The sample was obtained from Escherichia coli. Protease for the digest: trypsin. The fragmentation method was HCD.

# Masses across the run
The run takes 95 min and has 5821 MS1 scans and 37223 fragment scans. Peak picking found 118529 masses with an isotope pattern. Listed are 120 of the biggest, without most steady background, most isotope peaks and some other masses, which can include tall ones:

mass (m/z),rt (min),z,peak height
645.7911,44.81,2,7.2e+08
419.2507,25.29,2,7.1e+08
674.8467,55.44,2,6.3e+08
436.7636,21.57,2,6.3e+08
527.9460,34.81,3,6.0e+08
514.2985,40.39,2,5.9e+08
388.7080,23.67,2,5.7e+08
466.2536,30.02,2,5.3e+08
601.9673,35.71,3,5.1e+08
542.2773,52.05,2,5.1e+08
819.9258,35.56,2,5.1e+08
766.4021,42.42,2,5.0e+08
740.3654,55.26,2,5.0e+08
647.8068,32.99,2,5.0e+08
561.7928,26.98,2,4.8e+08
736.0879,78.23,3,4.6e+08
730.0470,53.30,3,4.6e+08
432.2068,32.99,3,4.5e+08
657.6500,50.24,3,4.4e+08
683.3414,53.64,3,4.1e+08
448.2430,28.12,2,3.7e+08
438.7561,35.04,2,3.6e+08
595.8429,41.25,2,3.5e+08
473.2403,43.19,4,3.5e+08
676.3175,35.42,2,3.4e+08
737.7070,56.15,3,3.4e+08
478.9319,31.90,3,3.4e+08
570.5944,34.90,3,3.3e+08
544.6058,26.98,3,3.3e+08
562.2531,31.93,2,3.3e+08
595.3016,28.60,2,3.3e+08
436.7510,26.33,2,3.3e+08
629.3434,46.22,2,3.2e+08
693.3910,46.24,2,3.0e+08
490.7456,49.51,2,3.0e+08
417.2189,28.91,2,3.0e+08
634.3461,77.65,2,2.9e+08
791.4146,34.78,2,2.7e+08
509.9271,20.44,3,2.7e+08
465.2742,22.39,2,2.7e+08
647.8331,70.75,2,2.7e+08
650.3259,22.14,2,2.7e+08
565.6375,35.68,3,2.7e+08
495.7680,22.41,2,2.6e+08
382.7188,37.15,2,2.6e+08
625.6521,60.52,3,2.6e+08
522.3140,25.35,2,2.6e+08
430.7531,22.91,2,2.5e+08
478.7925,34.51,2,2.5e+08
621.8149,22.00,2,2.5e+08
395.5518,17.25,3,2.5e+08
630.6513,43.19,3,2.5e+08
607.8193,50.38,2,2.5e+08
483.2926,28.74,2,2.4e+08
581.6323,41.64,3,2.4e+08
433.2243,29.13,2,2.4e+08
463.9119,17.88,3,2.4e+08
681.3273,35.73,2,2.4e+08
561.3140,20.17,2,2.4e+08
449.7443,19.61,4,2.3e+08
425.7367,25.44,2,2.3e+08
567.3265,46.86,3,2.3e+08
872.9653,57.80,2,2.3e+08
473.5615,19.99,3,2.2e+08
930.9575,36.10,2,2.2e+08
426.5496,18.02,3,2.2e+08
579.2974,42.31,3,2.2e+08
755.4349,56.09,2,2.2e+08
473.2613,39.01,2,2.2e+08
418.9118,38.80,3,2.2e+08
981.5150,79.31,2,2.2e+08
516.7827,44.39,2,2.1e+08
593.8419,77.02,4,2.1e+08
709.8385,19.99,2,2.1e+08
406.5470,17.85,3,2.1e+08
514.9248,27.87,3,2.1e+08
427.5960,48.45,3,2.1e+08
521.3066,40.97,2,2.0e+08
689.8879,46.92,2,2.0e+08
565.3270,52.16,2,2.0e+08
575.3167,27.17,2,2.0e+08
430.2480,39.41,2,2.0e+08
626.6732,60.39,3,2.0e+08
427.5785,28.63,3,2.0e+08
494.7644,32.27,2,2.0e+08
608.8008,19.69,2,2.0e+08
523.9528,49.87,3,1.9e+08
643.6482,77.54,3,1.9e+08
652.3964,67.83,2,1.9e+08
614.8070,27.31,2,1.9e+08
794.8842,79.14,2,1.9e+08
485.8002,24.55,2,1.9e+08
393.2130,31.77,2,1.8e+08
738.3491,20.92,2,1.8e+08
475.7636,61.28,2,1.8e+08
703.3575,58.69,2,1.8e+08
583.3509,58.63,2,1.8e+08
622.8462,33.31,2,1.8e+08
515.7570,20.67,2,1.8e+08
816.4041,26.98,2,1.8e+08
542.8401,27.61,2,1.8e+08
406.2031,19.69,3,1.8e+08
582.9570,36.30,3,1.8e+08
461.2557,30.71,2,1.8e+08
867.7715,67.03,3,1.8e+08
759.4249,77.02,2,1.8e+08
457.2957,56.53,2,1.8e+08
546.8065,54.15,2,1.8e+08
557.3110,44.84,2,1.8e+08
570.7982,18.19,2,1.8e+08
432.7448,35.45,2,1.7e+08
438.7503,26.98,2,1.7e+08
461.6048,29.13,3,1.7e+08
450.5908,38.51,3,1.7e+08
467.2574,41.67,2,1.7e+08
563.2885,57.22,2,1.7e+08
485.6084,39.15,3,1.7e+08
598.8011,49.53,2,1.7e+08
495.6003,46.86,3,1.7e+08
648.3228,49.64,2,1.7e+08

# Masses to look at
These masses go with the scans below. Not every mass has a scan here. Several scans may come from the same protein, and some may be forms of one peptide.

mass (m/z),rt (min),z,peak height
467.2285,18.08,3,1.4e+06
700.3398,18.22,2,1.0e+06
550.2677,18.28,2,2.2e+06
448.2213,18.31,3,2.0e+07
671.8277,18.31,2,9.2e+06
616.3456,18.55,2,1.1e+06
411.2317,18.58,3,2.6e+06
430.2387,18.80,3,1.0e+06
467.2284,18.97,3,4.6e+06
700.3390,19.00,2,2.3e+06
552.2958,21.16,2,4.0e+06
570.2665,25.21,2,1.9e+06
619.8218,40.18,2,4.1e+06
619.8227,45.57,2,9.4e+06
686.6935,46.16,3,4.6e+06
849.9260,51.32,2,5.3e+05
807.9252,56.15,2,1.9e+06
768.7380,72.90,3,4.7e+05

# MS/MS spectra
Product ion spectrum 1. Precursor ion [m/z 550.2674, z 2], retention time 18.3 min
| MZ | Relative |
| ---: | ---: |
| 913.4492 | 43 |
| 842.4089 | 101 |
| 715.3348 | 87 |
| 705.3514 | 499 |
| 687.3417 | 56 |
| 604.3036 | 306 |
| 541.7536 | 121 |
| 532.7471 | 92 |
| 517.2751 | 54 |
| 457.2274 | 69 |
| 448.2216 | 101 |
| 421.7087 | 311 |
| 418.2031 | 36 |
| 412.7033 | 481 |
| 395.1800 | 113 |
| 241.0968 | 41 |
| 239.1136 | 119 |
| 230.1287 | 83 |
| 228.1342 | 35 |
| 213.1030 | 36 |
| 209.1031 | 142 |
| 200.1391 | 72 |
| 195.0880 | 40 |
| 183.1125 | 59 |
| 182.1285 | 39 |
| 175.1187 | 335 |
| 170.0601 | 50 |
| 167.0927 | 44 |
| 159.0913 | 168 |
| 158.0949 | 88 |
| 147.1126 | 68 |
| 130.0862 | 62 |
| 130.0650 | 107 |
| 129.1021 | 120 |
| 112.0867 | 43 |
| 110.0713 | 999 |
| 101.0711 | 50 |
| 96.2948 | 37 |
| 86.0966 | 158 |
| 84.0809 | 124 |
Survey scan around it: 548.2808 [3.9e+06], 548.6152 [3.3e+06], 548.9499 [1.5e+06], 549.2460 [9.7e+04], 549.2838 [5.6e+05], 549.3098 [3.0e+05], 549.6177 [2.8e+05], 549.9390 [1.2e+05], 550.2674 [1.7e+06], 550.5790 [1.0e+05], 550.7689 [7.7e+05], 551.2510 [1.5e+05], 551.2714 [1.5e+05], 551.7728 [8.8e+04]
Top candidate: WAHTSVQDR
Conf.: 0.99
Assigned peaks: 110.07 -> imm. H; 705.35 -> y6; 412.70 -> y7-H2O(2+); 175.12 -> y1; 421.71 -> y7(2+); 604.30 -> y5; 159.09 -> imm. W; 209.10 -> int AH; 541.75 -> precursor-NH3(2+); 239.11 -> int HT; 395.18 -> b3; 448.22 -> y8-H2O(2+); 842.41 -> y7; 158.09 -> y1-NH3; 230.13 -> a2; 200.14 -> int VQ-CO; 457.23 -> y8(2+); 687.34 -> y6-H2O; 517.28 -> y4; 101.07 -> imm. Q; 913.45 -> y8; 112.09 -> imm. R-NH3; 418.20 -> y3; 228.13 -> int VQ

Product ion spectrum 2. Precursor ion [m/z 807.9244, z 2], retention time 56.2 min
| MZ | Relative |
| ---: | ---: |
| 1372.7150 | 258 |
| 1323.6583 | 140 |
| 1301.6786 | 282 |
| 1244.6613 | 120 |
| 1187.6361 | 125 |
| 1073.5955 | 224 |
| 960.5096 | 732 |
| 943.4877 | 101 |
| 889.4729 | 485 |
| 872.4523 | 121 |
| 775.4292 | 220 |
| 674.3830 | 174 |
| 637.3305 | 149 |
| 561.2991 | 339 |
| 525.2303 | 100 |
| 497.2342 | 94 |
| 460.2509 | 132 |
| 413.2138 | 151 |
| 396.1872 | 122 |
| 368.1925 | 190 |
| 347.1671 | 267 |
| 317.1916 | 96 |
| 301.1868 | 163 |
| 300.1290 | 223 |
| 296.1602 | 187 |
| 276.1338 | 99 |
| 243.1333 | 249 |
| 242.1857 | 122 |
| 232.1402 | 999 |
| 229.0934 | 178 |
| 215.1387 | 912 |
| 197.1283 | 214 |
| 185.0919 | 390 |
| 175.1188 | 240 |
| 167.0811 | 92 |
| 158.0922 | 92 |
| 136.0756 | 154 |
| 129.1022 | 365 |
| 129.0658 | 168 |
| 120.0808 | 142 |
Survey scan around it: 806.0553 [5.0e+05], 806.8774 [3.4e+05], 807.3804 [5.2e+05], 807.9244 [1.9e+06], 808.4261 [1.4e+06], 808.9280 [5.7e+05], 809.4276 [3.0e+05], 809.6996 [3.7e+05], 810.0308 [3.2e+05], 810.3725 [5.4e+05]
Top candidate: EIAGGNLANTLTIDGR
Conf.: 0.99
Assigned peaks: 232.14 -> y2; 215.14 -> a2; 960.51 -> y9; 889.47 -> y8; 561.30 -> y5; 1301.68 -> y13; 347.17 -> y3; 1372.72 -> y14; 243.13 -> b2; 175.12 -> y1; 1073.60 -> y10; 300.13 -> int AGGN; 775.43 -> y7; 296.16 -> b3-H2O; 229.09 -> int GGN; 674.38 -> y6; 129.07 -> int AG; 413.21 -> int NLAN; 637.33 -> b7-H2O; 460.25 -> y4; 1187.64 -> y11; 872.45 -> y8-NH3; 1244.66 -> y12; 943.49 -> y9-NH3; 525.23 -> b6-NH3; 158.09 -> y1-NH3

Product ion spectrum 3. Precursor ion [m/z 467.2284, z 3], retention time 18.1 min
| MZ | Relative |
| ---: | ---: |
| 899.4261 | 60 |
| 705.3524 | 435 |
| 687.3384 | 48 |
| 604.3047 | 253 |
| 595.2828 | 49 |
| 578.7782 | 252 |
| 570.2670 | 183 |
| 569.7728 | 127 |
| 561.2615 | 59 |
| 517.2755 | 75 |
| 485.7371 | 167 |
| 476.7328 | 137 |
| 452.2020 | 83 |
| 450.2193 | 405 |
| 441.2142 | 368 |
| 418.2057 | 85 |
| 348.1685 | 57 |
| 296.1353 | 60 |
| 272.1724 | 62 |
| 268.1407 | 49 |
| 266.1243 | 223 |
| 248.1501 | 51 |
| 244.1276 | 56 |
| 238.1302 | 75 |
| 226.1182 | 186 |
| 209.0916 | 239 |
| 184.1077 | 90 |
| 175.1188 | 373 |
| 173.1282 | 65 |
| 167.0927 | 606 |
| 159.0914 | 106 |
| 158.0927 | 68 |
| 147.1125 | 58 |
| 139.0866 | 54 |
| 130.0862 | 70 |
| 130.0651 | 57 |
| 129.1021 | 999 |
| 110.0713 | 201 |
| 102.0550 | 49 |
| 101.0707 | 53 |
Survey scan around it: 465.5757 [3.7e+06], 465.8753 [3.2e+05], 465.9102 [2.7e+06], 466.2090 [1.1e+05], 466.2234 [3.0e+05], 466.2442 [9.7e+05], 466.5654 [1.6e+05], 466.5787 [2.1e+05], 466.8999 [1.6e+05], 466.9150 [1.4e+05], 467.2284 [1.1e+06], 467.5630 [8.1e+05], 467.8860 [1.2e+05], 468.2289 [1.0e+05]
Relative to scan 1, this peptide measures about 300.14 Da heavier. Shared peaks include that scan's y1, y3, y4, y5 and y6.
Top candidate: DKWAH(cam)TSVQDR
Conf.: 0.90
Assigned peaks: 705.35 -> y6; 450.22 -> y7(2+); 175.12 -> y1; 441.21 -> y7-H2O(2+); 604.30 -> y5; 578.78 -> y9(2+); 266.12 -> int AH(cam); 110.07 -> imm. H; 226.12 -> b2-H2O; 570.27 -> y9-NH3(2+); 485.74 -> y8(2+); 476.73 -> y8-H2O(2+); 569.77 -> y9-H2O(2+); 159.09 -> imm. W; 418.21 -> y3; 452.20 -> int WAH(cam); 238.13 -> int AH(cam)-CO; 517.28 -> y4; 158.09 -> y1-NH3; 296.14 -> int H(cam)T; 899.43 -> y7; 348.17 -> b5(2+); 244.13 -> b2; 101.07 -> imm. Q; 268.14 -> int H(cam)T-CO; 687.34 -> y6-H2O

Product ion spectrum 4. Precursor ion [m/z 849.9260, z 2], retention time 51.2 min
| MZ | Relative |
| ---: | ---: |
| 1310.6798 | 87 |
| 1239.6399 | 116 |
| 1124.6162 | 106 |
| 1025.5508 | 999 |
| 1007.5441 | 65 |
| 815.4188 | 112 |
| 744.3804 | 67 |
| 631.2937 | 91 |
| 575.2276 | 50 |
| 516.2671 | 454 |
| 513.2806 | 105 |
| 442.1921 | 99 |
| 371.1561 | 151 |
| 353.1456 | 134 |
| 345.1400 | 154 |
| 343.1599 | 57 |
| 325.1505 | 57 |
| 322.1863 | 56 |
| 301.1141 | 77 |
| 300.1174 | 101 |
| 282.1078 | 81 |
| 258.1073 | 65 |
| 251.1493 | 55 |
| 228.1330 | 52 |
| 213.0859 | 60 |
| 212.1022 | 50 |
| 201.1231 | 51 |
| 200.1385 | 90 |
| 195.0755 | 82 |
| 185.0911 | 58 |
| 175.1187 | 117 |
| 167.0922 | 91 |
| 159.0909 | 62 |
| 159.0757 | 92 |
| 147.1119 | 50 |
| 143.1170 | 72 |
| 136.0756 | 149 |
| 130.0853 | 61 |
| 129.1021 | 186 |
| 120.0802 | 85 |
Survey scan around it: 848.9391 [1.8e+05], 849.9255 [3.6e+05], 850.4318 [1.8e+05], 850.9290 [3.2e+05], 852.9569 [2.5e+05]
Top candidate: ETSAADVPLAIDH(cam)FR
Conf.: 0.90
Assigned peaks: 1025.55 -> y8; 516.27 -> y3; 345.14 -> int SAAD; 371.16 -> b4-H2O; 175.12 -> y1; 1239.64 -> y10; 815.42 -> y6; 1124.62 -> y9; 513.28 -> y8(2+); 300.12 -> b3-H2O; 442.19 -> b5-H2O; 159.08 -> int SA; 631.29 -> y4; 1310.68 -> y11; 120.08 -> imm. F; 744.38 -> y5; 1007.54 -> y8-H2O; 258.11 -> int AAD; 213.09 -> b2-H2O; 322.19 -> y2; 575.23 -> b6

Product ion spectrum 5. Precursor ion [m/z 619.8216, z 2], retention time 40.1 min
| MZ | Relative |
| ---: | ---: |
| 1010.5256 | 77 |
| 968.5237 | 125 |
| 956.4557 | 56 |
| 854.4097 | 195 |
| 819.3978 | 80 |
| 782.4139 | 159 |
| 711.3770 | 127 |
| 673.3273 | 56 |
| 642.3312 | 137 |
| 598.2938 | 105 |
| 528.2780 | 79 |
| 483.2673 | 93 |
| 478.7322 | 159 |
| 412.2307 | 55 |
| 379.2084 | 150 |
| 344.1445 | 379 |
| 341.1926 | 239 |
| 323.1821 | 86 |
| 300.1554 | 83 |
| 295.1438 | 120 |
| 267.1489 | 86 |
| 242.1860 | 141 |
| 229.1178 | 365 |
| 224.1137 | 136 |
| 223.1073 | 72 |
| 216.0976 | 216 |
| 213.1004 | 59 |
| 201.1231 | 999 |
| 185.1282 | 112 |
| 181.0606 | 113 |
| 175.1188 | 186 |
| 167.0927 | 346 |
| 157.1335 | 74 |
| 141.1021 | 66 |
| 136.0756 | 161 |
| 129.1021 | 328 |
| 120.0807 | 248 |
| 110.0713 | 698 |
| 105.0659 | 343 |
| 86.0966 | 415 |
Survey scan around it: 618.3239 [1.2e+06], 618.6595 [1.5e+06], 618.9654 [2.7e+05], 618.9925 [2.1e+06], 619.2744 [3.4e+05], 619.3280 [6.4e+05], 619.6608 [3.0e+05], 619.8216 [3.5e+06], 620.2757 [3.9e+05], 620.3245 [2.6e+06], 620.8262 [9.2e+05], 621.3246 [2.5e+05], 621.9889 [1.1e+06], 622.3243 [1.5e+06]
Top candidate: DIDLALDAAH(cam)K
Conf.: 0.75
Not ruled out: another sequence or form, probability 0.25
Assigned peaks: 201.12 -> a2; 110.07 -> imm. H; 86.10 -> imm. L/I; 344.14 -> b3; 229.12 -> b2; 129.10 -> y1-H2O; 341.19 -> y2; 782.41 -> y7; 711.38 -> y6; 185.13 -> int LA; 598.29 -> y5; 483.27 -> y4; 323.18 -> y2-H2O; 300.16 -> int DLA; 1010.53 -> y9; 157.13 -> int LA-CO; 412.23 -> y3

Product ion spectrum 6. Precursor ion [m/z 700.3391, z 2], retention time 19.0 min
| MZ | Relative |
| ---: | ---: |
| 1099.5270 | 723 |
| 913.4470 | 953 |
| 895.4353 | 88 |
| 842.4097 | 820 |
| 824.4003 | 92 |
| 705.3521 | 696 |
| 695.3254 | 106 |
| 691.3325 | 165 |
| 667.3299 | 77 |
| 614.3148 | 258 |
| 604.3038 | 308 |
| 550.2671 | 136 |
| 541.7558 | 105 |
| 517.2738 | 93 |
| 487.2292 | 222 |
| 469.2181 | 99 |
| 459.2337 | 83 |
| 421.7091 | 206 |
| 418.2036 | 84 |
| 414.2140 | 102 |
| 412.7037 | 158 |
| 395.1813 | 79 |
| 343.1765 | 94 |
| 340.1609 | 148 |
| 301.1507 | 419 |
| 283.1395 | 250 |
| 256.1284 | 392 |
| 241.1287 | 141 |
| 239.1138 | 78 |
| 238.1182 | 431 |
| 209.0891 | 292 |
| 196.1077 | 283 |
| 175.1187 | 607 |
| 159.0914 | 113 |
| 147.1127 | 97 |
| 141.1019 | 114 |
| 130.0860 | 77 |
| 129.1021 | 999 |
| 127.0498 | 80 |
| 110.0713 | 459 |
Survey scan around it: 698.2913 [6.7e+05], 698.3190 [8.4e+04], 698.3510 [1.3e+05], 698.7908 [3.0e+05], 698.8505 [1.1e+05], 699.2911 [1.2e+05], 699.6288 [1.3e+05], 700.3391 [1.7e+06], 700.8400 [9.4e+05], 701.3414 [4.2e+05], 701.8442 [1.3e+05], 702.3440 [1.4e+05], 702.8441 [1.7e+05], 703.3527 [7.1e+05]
Same neutral mass as scan 3, at another charge. A modification may sit on another residue here, which would move the fragments between the two sites. Recurring here: that scan's y1, y3, y4, y5 and y6.
Top candidate: (cam)-DKWAHTSVQDR
Conf.: 0.85
Not ruled out: another sequence or form, probability 0.15
Assigned peaks: 913.45 -> y8; 842.41 -> y7; 1099.53 -> y9; 705.35 -> y6; 175.12 -> y1; 110.07 -> imm. H; 301.15 -> b2; 604.30 -> y5; 614.31 -> y10(2+); 283.14 -> b2-H2O; 487.23 -> b3; 421.71 -> y7(2+); 691.33 -> precursor-H2O(2+); 412.70 -> y7-H2O(2+); 550.27 -> y9(2+); 159.09 -> imm. W; 695.33 -> b5; 541.76 -> y9-NH3(2+); 469.22 -> b3-H2O; 517.27 -> y4; 824.40 -> y7-H2O; 895.44 -> y8-H2O; 418.20 -> y3; 459.23 -> a3; 395.18 -> int WAH; 239.11 -> int HT; 667.33 -> a5

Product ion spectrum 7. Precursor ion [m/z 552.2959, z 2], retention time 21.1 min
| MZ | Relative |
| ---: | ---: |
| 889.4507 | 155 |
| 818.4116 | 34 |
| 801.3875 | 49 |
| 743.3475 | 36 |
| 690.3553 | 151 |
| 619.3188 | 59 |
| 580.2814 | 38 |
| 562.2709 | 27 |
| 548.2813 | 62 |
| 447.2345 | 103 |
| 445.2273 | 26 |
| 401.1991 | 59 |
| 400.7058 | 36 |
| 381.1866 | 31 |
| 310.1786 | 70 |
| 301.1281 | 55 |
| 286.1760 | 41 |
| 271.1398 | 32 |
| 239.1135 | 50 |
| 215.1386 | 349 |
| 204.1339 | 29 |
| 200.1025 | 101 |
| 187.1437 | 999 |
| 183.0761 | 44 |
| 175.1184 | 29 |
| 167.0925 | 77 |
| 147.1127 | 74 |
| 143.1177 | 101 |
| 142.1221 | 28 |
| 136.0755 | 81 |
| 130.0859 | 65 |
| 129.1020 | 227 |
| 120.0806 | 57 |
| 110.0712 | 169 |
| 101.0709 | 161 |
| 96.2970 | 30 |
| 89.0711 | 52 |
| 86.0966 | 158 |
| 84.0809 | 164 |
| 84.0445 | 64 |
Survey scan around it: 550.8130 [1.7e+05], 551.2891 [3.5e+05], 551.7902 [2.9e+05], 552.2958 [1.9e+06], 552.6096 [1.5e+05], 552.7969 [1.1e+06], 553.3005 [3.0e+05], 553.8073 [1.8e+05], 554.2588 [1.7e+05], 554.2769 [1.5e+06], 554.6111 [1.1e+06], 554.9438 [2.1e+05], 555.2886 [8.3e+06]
Top candidate: TLAQAATHYK
Conf.: 0.99
Assigned peaks: 187.14 -> a2; 215.14 -> b2; 129.10 -> y1-H2O; 110.07 -> imm. H; 84.08 -> imm. K-NH3; 101.07 -> imm. Q; 86.10 -> imm. L/I; 889.45 -> y8; 690.36 -> y6; 447.23 -> y3; 200.10 -> int AQ; 136.08 -> imm. Y; 147.11 -> y1; 310.18 -> y2; 130.09 -> y1-NH3; 84.04 -> imm. Q-NH3; 548.28 -> y4; 619.32 -> y5; 401.20 -> y7-NH3(2+); 301.13 -> int HY; 239.11 -> int TH; 801.39 -> y7-NH3; 286.18 -> b3; 400.71 -> y7-H2O(2+); 818.41 -> y7; 271.14 -> int AQA; 381.19 -> int AATH; 445.23 -> y8(2+)

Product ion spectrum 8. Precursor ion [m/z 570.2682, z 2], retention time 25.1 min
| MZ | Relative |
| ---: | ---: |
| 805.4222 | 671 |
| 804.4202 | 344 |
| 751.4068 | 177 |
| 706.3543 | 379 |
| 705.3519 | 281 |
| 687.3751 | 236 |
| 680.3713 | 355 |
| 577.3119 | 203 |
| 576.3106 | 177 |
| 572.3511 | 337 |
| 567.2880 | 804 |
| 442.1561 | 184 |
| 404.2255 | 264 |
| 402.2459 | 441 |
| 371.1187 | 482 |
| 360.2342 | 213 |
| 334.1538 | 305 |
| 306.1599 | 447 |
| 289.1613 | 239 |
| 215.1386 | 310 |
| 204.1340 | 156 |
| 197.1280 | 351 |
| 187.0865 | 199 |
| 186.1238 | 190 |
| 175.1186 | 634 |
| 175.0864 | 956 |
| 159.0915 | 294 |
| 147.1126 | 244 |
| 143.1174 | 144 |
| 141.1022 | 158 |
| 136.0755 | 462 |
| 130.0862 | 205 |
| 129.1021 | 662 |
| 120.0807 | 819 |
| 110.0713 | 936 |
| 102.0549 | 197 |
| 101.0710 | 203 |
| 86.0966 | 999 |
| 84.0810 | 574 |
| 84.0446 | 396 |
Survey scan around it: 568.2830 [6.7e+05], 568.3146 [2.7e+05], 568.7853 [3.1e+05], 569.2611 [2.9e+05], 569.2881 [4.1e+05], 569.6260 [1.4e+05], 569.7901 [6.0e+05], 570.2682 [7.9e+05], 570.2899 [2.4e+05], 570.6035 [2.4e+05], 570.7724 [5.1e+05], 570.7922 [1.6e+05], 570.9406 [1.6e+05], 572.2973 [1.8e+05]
Top candidate: EGSDAIYAGTR
Conf.: 0.99
Assigned peaks: 86.10 -> imm. L/I; 567.29 -> y5; 175.12 -> y1; 371.12 -> b4-H2O; 136.08 -> imm. Y; 84.04 -> imm. E-H2O; 680.37 -> y6; 404.23 -> y4; 102.05 -> a1; 442.16 -> b5-H2O; 751.41 -> y7

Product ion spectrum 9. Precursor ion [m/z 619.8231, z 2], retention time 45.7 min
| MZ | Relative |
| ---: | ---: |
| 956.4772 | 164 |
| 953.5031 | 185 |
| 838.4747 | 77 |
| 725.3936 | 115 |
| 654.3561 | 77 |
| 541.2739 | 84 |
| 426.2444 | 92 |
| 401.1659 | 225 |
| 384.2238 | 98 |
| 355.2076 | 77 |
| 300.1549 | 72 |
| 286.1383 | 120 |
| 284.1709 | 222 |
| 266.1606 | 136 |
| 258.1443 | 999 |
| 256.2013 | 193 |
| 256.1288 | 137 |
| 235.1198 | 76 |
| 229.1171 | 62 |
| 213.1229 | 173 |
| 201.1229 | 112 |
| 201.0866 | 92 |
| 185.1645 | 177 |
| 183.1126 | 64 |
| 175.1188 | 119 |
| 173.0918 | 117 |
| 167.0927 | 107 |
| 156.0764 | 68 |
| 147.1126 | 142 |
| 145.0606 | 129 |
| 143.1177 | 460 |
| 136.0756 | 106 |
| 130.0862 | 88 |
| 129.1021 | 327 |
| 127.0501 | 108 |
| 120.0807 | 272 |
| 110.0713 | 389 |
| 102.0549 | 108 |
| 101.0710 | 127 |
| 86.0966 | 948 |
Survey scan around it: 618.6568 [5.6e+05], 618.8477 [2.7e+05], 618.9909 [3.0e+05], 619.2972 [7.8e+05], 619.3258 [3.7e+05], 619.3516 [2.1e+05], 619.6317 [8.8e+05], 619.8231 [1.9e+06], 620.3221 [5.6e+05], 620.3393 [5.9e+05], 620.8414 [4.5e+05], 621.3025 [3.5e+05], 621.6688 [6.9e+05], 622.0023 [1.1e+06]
Top candidate: (cam)-DIDLALDAAHK
Conf.: 0.65
Not ruled out: D(cam)IDLALDAAHK, probability 0.05; another sequence or form, probability 0.30
These differ only in where the modification sits.
Assigned peaks (best match): 258.14 -> a2; 86.10 -> imm. L/I; 110.07 -> imm. H; 129.10 -> y1-H2O; 401.17 -> b3; 284.17 -> y2; 953.50 -> y9; 147.11 -> y1; 266.16 -> y2-H2O; 145.06 -> a1; 286.14 -> b2; 725.39 -> y7; 201.12 -> int ID-CO; 426.24 -> y4; 130.09 -> y1-NH3; 541.27 -> y5; 838.47 -> y8; 355.21 -> y3; 654.36 -> y6; 300.15 -> int DLA; 229.12 -> int ID

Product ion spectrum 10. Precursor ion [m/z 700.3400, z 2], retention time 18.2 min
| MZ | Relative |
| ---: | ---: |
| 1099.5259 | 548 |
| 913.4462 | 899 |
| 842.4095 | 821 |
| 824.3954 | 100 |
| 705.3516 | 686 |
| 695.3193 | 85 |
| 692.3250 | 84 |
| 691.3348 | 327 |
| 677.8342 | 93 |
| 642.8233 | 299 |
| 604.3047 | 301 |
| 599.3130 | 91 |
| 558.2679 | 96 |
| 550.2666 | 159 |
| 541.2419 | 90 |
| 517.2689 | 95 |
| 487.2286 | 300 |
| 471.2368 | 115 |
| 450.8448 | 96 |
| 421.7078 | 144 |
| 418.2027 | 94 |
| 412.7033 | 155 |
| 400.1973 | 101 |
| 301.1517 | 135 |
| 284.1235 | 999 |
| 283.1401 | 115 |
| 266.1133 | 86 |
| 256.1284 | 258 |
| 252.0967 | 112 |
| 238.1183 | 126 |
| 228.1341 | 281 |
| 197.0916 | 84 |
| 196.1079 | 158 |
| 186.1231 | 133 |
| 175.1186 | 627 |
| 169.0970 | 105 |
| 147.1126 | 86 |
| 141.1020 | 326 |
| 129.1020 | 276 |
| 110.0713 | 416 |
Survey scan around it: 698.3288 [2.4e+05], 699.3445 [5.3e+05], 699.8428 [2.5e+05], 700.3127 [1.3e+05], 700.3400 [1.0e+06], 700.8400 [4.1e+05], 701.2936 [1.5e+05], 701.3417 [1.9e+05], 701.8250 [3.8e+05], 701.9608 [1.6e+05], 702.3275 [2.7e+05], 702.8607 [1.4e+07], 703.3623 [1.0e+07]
Top candidate: (cam)-DKWAHTSVQDR
Conf.: 0.40
Not ruled out: DK(cam)WAHTSVQDR, probability 0.35; another sequence or form, probability 0.25
These differ only in where the modification sits.
Assigned peaks (best match): 284.12 -> b2-NH3; 913.45 -> y8; 842.41 -> y7; 705.35 -> y6; 175.12 -> y1; 1099.53 -> y9; 110.07 -> imm. H; 691.33 -> precursor-H2O(2+); 604.30 -> y5; 487.23 -> b3; 228.13 -> int VQ; 550.27 -> y9(2+); 412.70 -> y7-H2O(2+); 421.71 -> y7(2+); 301.15 -> b2; 283.14 -> b2-H2O; 400.20 -> y3-H2O; 824.40 -> y7-H2O; 558.27 -> b4; 517.27 -> y4; 418.20 -> y3; 541.24 -> b4-NH3; 695.32 -> b5

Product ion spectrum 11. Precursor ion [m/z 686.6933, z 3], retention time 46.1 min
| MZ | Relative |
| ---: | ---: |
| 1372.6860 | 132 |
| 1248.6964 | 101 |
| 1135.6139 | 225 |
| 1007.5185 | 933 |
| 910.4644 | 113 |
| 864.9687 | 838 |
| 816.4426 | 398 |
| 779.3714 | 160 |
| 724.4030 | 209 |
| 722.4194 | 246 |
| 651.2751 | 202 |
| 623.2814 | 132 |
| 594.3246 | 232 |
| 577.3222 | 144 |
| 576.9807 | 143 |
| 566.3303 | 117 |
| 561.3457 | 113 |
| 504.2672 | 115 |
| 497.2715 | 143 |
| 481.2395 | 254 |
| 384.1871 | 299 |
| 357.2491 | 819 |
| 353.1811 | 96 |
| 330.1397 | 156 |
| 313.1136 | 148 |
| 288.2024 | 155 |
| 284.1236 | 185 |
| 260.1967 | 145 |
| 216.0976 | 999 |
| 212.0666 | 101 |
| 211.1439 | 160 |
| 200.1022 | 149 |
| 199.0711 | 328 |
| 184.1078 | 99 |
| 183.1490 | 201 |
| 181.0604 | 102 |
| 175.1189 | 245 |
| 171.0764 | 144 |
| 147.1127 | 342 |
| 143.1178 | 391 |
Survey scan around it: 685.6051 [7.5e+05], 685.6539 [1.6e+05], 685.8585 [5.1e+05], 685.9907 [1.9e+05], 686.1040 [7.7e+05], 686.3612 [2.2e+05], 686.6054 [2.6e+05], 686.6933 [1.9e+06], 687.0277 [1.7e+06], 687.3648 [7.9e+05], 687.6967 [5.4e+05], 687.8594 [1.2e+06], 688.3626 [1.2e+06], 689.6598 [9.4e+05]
Top candidate: TNNPPSAQIKPGEYGFPLK
Conf.: 0.99
Assigned peaks: 216.10 -> b2; 1007.52 -> y9; 864.97 -> y16(2+); 357.25 -> y3; 816.44 -> y15(2+); 147.11 -> y1; 199.07 -> b2-NH3; 384.19 -> int PSAQ; 481.24 -> int PPSAQ; 594.32 -> int PPSAQI; 1135.61 -> y10; 724.40 -> y6; 651.28 -> int PGEYGF; 183.15 -> int PL-CO; 284.12 -> int PGE; 211.14 -> int PL; 330.14 -> b3; 200.10 -> int AQ; 313.11 -> b3-NH3; 260.20 -> y2; 576.98 -> y16(3+); 497.27 -> int PSAQI; 504.27 -> y9(2+); 910.46 -> y8; 1248.70 -> y11; 353.18 -> int PPSA

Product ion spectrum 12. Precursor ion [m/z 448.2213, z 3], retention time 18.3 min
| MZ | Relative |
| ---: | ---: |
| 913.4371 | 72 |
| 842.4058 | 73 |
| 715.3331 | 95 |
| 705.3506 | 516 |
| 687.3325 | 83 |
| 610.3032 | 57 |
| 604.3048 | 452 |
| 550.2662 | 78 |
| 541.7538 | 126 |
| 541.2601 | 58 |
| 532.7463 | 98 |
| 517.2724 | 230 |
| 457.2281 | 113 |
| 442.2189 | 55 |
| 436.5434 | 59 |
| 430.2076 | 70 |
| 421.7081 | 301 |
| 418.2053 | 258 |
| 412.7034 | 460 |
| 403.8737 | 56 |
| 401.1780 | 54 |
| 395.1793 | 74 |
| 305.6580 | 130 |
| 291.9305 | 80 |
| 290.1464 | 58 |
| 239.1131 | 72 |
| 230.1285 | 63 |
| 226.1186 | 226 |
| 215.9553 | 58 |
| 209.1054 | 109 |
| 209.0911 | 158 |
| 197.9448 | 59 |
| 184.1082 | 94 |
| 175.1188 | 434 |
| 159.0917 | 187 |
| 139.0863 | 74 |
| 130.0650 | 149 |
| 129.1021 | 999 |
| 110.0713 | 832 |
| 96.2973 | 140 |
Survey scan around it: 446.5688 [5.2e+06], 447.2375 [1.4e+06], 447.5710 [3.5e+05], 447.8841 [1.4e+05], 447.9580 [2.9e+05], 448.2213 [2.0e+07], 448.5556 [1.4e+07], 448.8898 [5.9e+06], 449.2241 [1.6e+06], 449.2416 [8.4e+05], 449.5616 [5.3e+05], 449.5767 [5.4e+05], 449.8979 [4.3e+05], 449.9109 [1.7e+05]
Compared with scan 3, the neutral mass is about 57.02 Da lighter. Shared peaks include scan 3's y1, y3, y4, y5 and y6. Moved by the same mass, divided by the ion's charge: that scan's y7 to 842.41, y7(2+) to 421.71, y8(2+) to 457.23, y9(2+) to 550.27.
Top candidate: DKWAHTSVQDR
Conf.: 0.98
Assigned peaks: 110.07 -> imm. H; 705.35 -> y6; 412.70 -> y7-H2O(2+); 604.30 -> y5; 175.12 -> y1; 421.71 -> y7(2+); 418.21 -> y3; 517.27 -> y4; 226.12 -> b2-H2O; 159.09 -> imm. W; 541.75 -> y9-NH3(2+); 457.23 -> y8(2+); 550.27 -> y9(2+); 395.18 -> int WAH; 842.41 -> y7; 239.11 -> int HT; 430.21 -> b3; 290.15 -> y2; 541.26 -> y9-H2O(2+); 442.22 -> precursor-H2O(3+); 401.18 -> y3-NH3

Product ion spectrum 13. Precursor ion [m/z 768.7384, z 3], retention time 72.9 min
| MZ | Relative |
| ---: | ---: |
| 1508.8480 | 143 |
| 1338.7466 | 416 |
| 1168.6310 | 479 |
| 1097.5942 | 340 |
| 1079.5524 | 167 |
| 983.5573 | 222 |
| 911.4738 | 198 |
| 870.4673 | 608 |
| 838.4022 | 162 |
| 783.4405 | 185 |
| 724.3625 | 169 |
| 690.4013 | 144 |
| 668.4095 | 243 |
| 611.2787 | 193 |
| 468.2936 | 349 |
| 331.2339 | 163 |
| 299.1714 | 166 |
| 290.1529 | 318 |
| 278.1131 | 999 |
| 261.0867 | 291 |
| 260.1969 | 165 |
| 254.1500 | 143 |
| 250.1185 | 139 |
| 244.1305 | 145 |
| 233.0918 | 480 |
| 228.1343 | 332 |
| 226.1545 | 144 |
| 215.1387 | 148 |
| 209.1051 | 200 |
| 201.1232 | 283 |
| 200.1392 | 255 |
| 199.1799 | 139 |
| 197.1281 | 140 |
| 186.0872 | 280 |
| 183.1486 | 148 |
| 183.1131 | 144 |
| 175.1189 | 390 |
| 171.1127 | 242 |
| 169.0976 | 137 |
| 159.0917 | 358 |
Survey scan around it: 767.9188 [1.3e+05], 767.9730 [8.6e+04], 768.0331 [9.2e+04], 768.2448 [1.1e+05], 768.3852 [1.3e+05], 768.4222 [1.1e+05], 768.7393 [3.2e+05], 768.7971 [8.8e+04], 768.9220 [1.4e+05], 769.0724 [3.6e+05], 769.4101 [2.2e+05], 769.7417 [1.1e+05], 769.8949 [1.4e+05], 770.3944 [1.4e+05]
Top candidate: YNFSGVQGIGIANLSDSLHALK
Conf.: 0.99
Assigned peaks: 278.11 -> b2; 870.47 -> y8; 1168.63 -> y11; 1338.75 -> y13; 468.29 -> y4; 1097.59 -> y10; 228.13 -> int VQ; 261.09 -> b2-NH3; 201.12 -> int LS; 186.09 -> int QG; 200.14 -> int VQ-CO; 668.41 -> y6; 171.11 -> int GI; 983.56 -> y9; 209.11 -> int HA; 783.44 -> y7; 1079.55 -> b21(2+); 299.17 -> int QGI; 260.20 -> y2; 331.23 -> y3; 244.13 -> int SGV; 183.11 -> int LS-H2O; 1508.85 -> y15; 250.12 -> a2

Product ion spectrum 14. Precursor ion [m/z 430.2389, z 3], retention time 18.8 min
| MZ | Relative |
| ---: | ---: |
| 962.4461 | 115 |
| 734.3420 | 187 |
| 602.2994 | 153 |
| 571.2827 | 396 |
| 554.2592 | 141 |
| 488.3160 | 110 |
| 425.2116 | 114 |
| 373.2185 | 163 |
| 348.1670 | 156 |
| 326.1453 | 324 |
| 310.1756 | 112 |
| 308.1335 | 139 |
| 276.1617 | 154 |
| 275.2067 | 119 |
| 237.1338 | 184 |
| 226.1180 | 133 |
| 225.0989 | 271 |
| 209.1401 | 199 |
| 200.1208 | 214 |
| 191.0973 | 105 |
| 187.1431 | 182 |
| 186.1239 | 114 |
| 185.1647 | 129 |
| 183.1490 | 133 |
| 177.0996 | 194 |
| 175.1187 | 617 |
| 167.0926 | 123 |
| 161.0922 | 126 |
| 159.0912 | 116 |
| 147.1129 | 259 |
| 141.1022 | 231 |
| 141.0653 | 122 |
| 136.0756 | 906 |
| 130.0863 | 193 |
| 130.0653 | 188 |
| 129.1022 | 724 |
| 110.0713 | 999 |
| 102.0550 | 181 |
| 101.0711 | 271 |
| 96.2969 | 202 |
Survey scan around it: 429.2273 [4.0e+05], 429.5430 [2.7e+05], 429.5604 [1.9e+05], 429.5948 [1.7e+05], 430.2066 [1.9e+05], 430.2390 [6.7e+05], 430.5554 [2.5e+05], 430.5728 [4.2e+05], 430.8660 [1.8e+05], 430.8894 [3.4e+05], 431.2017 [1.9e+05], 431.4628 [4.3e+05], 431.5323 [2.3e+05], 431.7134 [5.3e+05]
Top candidate: unidentified

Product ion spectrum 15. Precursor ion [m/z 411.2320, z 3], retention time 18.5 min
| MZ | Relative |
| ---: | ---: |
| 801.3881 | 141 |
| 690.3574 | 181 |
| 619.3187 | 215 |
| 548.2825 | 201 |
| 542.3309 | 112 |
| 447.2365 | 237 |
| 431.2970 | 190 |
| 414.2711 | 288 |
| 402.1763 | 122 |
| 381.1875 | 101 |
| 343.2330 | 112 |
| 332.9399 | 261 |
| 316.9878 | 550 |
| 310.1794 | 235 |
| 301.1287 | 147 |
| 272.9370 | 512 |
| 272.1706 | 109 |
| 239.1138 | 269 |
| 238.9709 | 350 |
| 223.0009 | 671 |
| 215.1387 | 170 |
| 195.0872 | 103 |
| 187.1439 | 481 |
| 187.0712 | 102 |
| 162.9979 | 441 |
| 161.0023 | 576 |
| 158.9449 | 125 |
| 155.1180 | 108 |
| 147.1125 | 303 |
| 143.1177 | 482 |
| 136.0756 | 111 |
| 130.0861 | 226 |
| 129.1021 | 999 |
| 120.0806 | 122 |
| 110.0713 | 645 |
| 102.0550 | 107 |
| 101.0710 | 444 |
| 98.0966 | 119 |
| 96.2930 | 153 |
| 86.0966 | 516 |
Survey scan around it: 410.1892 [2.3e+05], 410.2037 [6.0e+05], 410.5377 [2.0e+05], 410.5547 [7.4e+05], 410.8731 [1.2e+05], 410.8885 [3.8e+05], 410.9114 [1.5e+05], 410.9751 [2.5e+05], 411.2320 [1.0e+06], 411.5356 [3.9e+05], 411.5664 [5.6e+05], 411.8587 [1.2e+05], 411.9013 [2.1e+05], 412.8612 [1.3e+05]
Relative to scan 7, this peptide measures about 128.10 Da heavier. Shared peaks include that scan's y1, y2, y3, y4, y5 and y6. Moved by the same mass: that scan's b2 to 343.23 (b3 here), b3 to 414.27 (b4 here).
Top candidate: KTLAQAATHYK
Conf.: 0.99
Assigned peaks: 129.10 -> y1-H2O; 110.07 -> imm. H; 86.10 -> imm. L/I; 101.07 -> imm. Q; 147.11 -> y1; 414.27 -> b4; 447.24 -> y3; 310.18 -> y2; 130.09 -> y1-NH3; 619.32 -> y5; 548.28 -> y4; 690.36 -> y6; 801.39 -> y7-NH3; 402.18 -> int THY; 343.23 -> b3; 542.33 -> b5; 136.08 -> imm. Y; 381.19 -> int AATH

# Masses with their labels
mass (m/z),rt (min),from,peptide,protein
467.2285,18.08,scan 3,DKWAH(cam)TSVQDR,aldB
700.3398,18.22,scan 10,(cam)-DKWAHTSVQDR (only a guess),"aldB, if the peptide is right"
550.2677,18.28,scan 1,WAHTSVQDR,aldB
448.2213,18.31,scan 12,DKWAHTSVQDR,aldB
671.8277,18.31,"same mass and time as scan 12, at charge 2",DKWAHTSVQDR,aldB
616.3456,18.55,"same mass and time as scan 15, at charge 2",KTLAQAATHYK,tar
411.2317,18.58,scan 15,KTLAQAATHYK,tar
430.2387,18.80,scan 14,unlabelled,-
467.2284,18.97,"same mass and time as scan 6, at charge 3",(cam)-DKWAHTSVQDR,aldB
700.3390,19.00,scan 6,(cam)-DKWAHTSVQDR,aldB
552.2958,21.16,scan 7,TLAQAATHYK,tar
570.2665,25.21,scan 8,EGSDAIYAGTR,tar
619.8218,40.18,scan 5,DIDLALDAAH(cam)K (uncertain),"aldB, if the peptide is right"
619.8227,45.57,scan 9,(cam)-DIDLALDAAHK (uncertain),"aldB, if the peptide is right"
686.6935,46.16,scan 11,TNNPPSAQIKPGEYGFPLK,aldB
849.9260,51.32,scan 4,ETSAADVPLAIDH(cam)FR,aldB
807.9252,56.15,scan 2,EIAGGNLANTLTIDGR,tar
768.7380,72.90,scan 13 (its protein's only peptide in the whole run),YNFSGVQGIGIANLSDSLHALK,pflD (rests on one peptide)

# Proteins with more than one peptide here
- Scans 1, 3, 4, 6, 11 and 12: 4 peptides of Aldehyde dehydrogenase B (aldB, P37685). These scans cover residues 2-20, 76-86 and 118-132 of its 512 residues. Scans 5, 9 and 10 may belong here too.
- Scans 2, 7, 8 and 15: 4 peptides of Methyl-accepting chemotaxis protein II (tar, P07017). These scans cover residues 95-105, 229-244 and 270-280 of its 553 residues.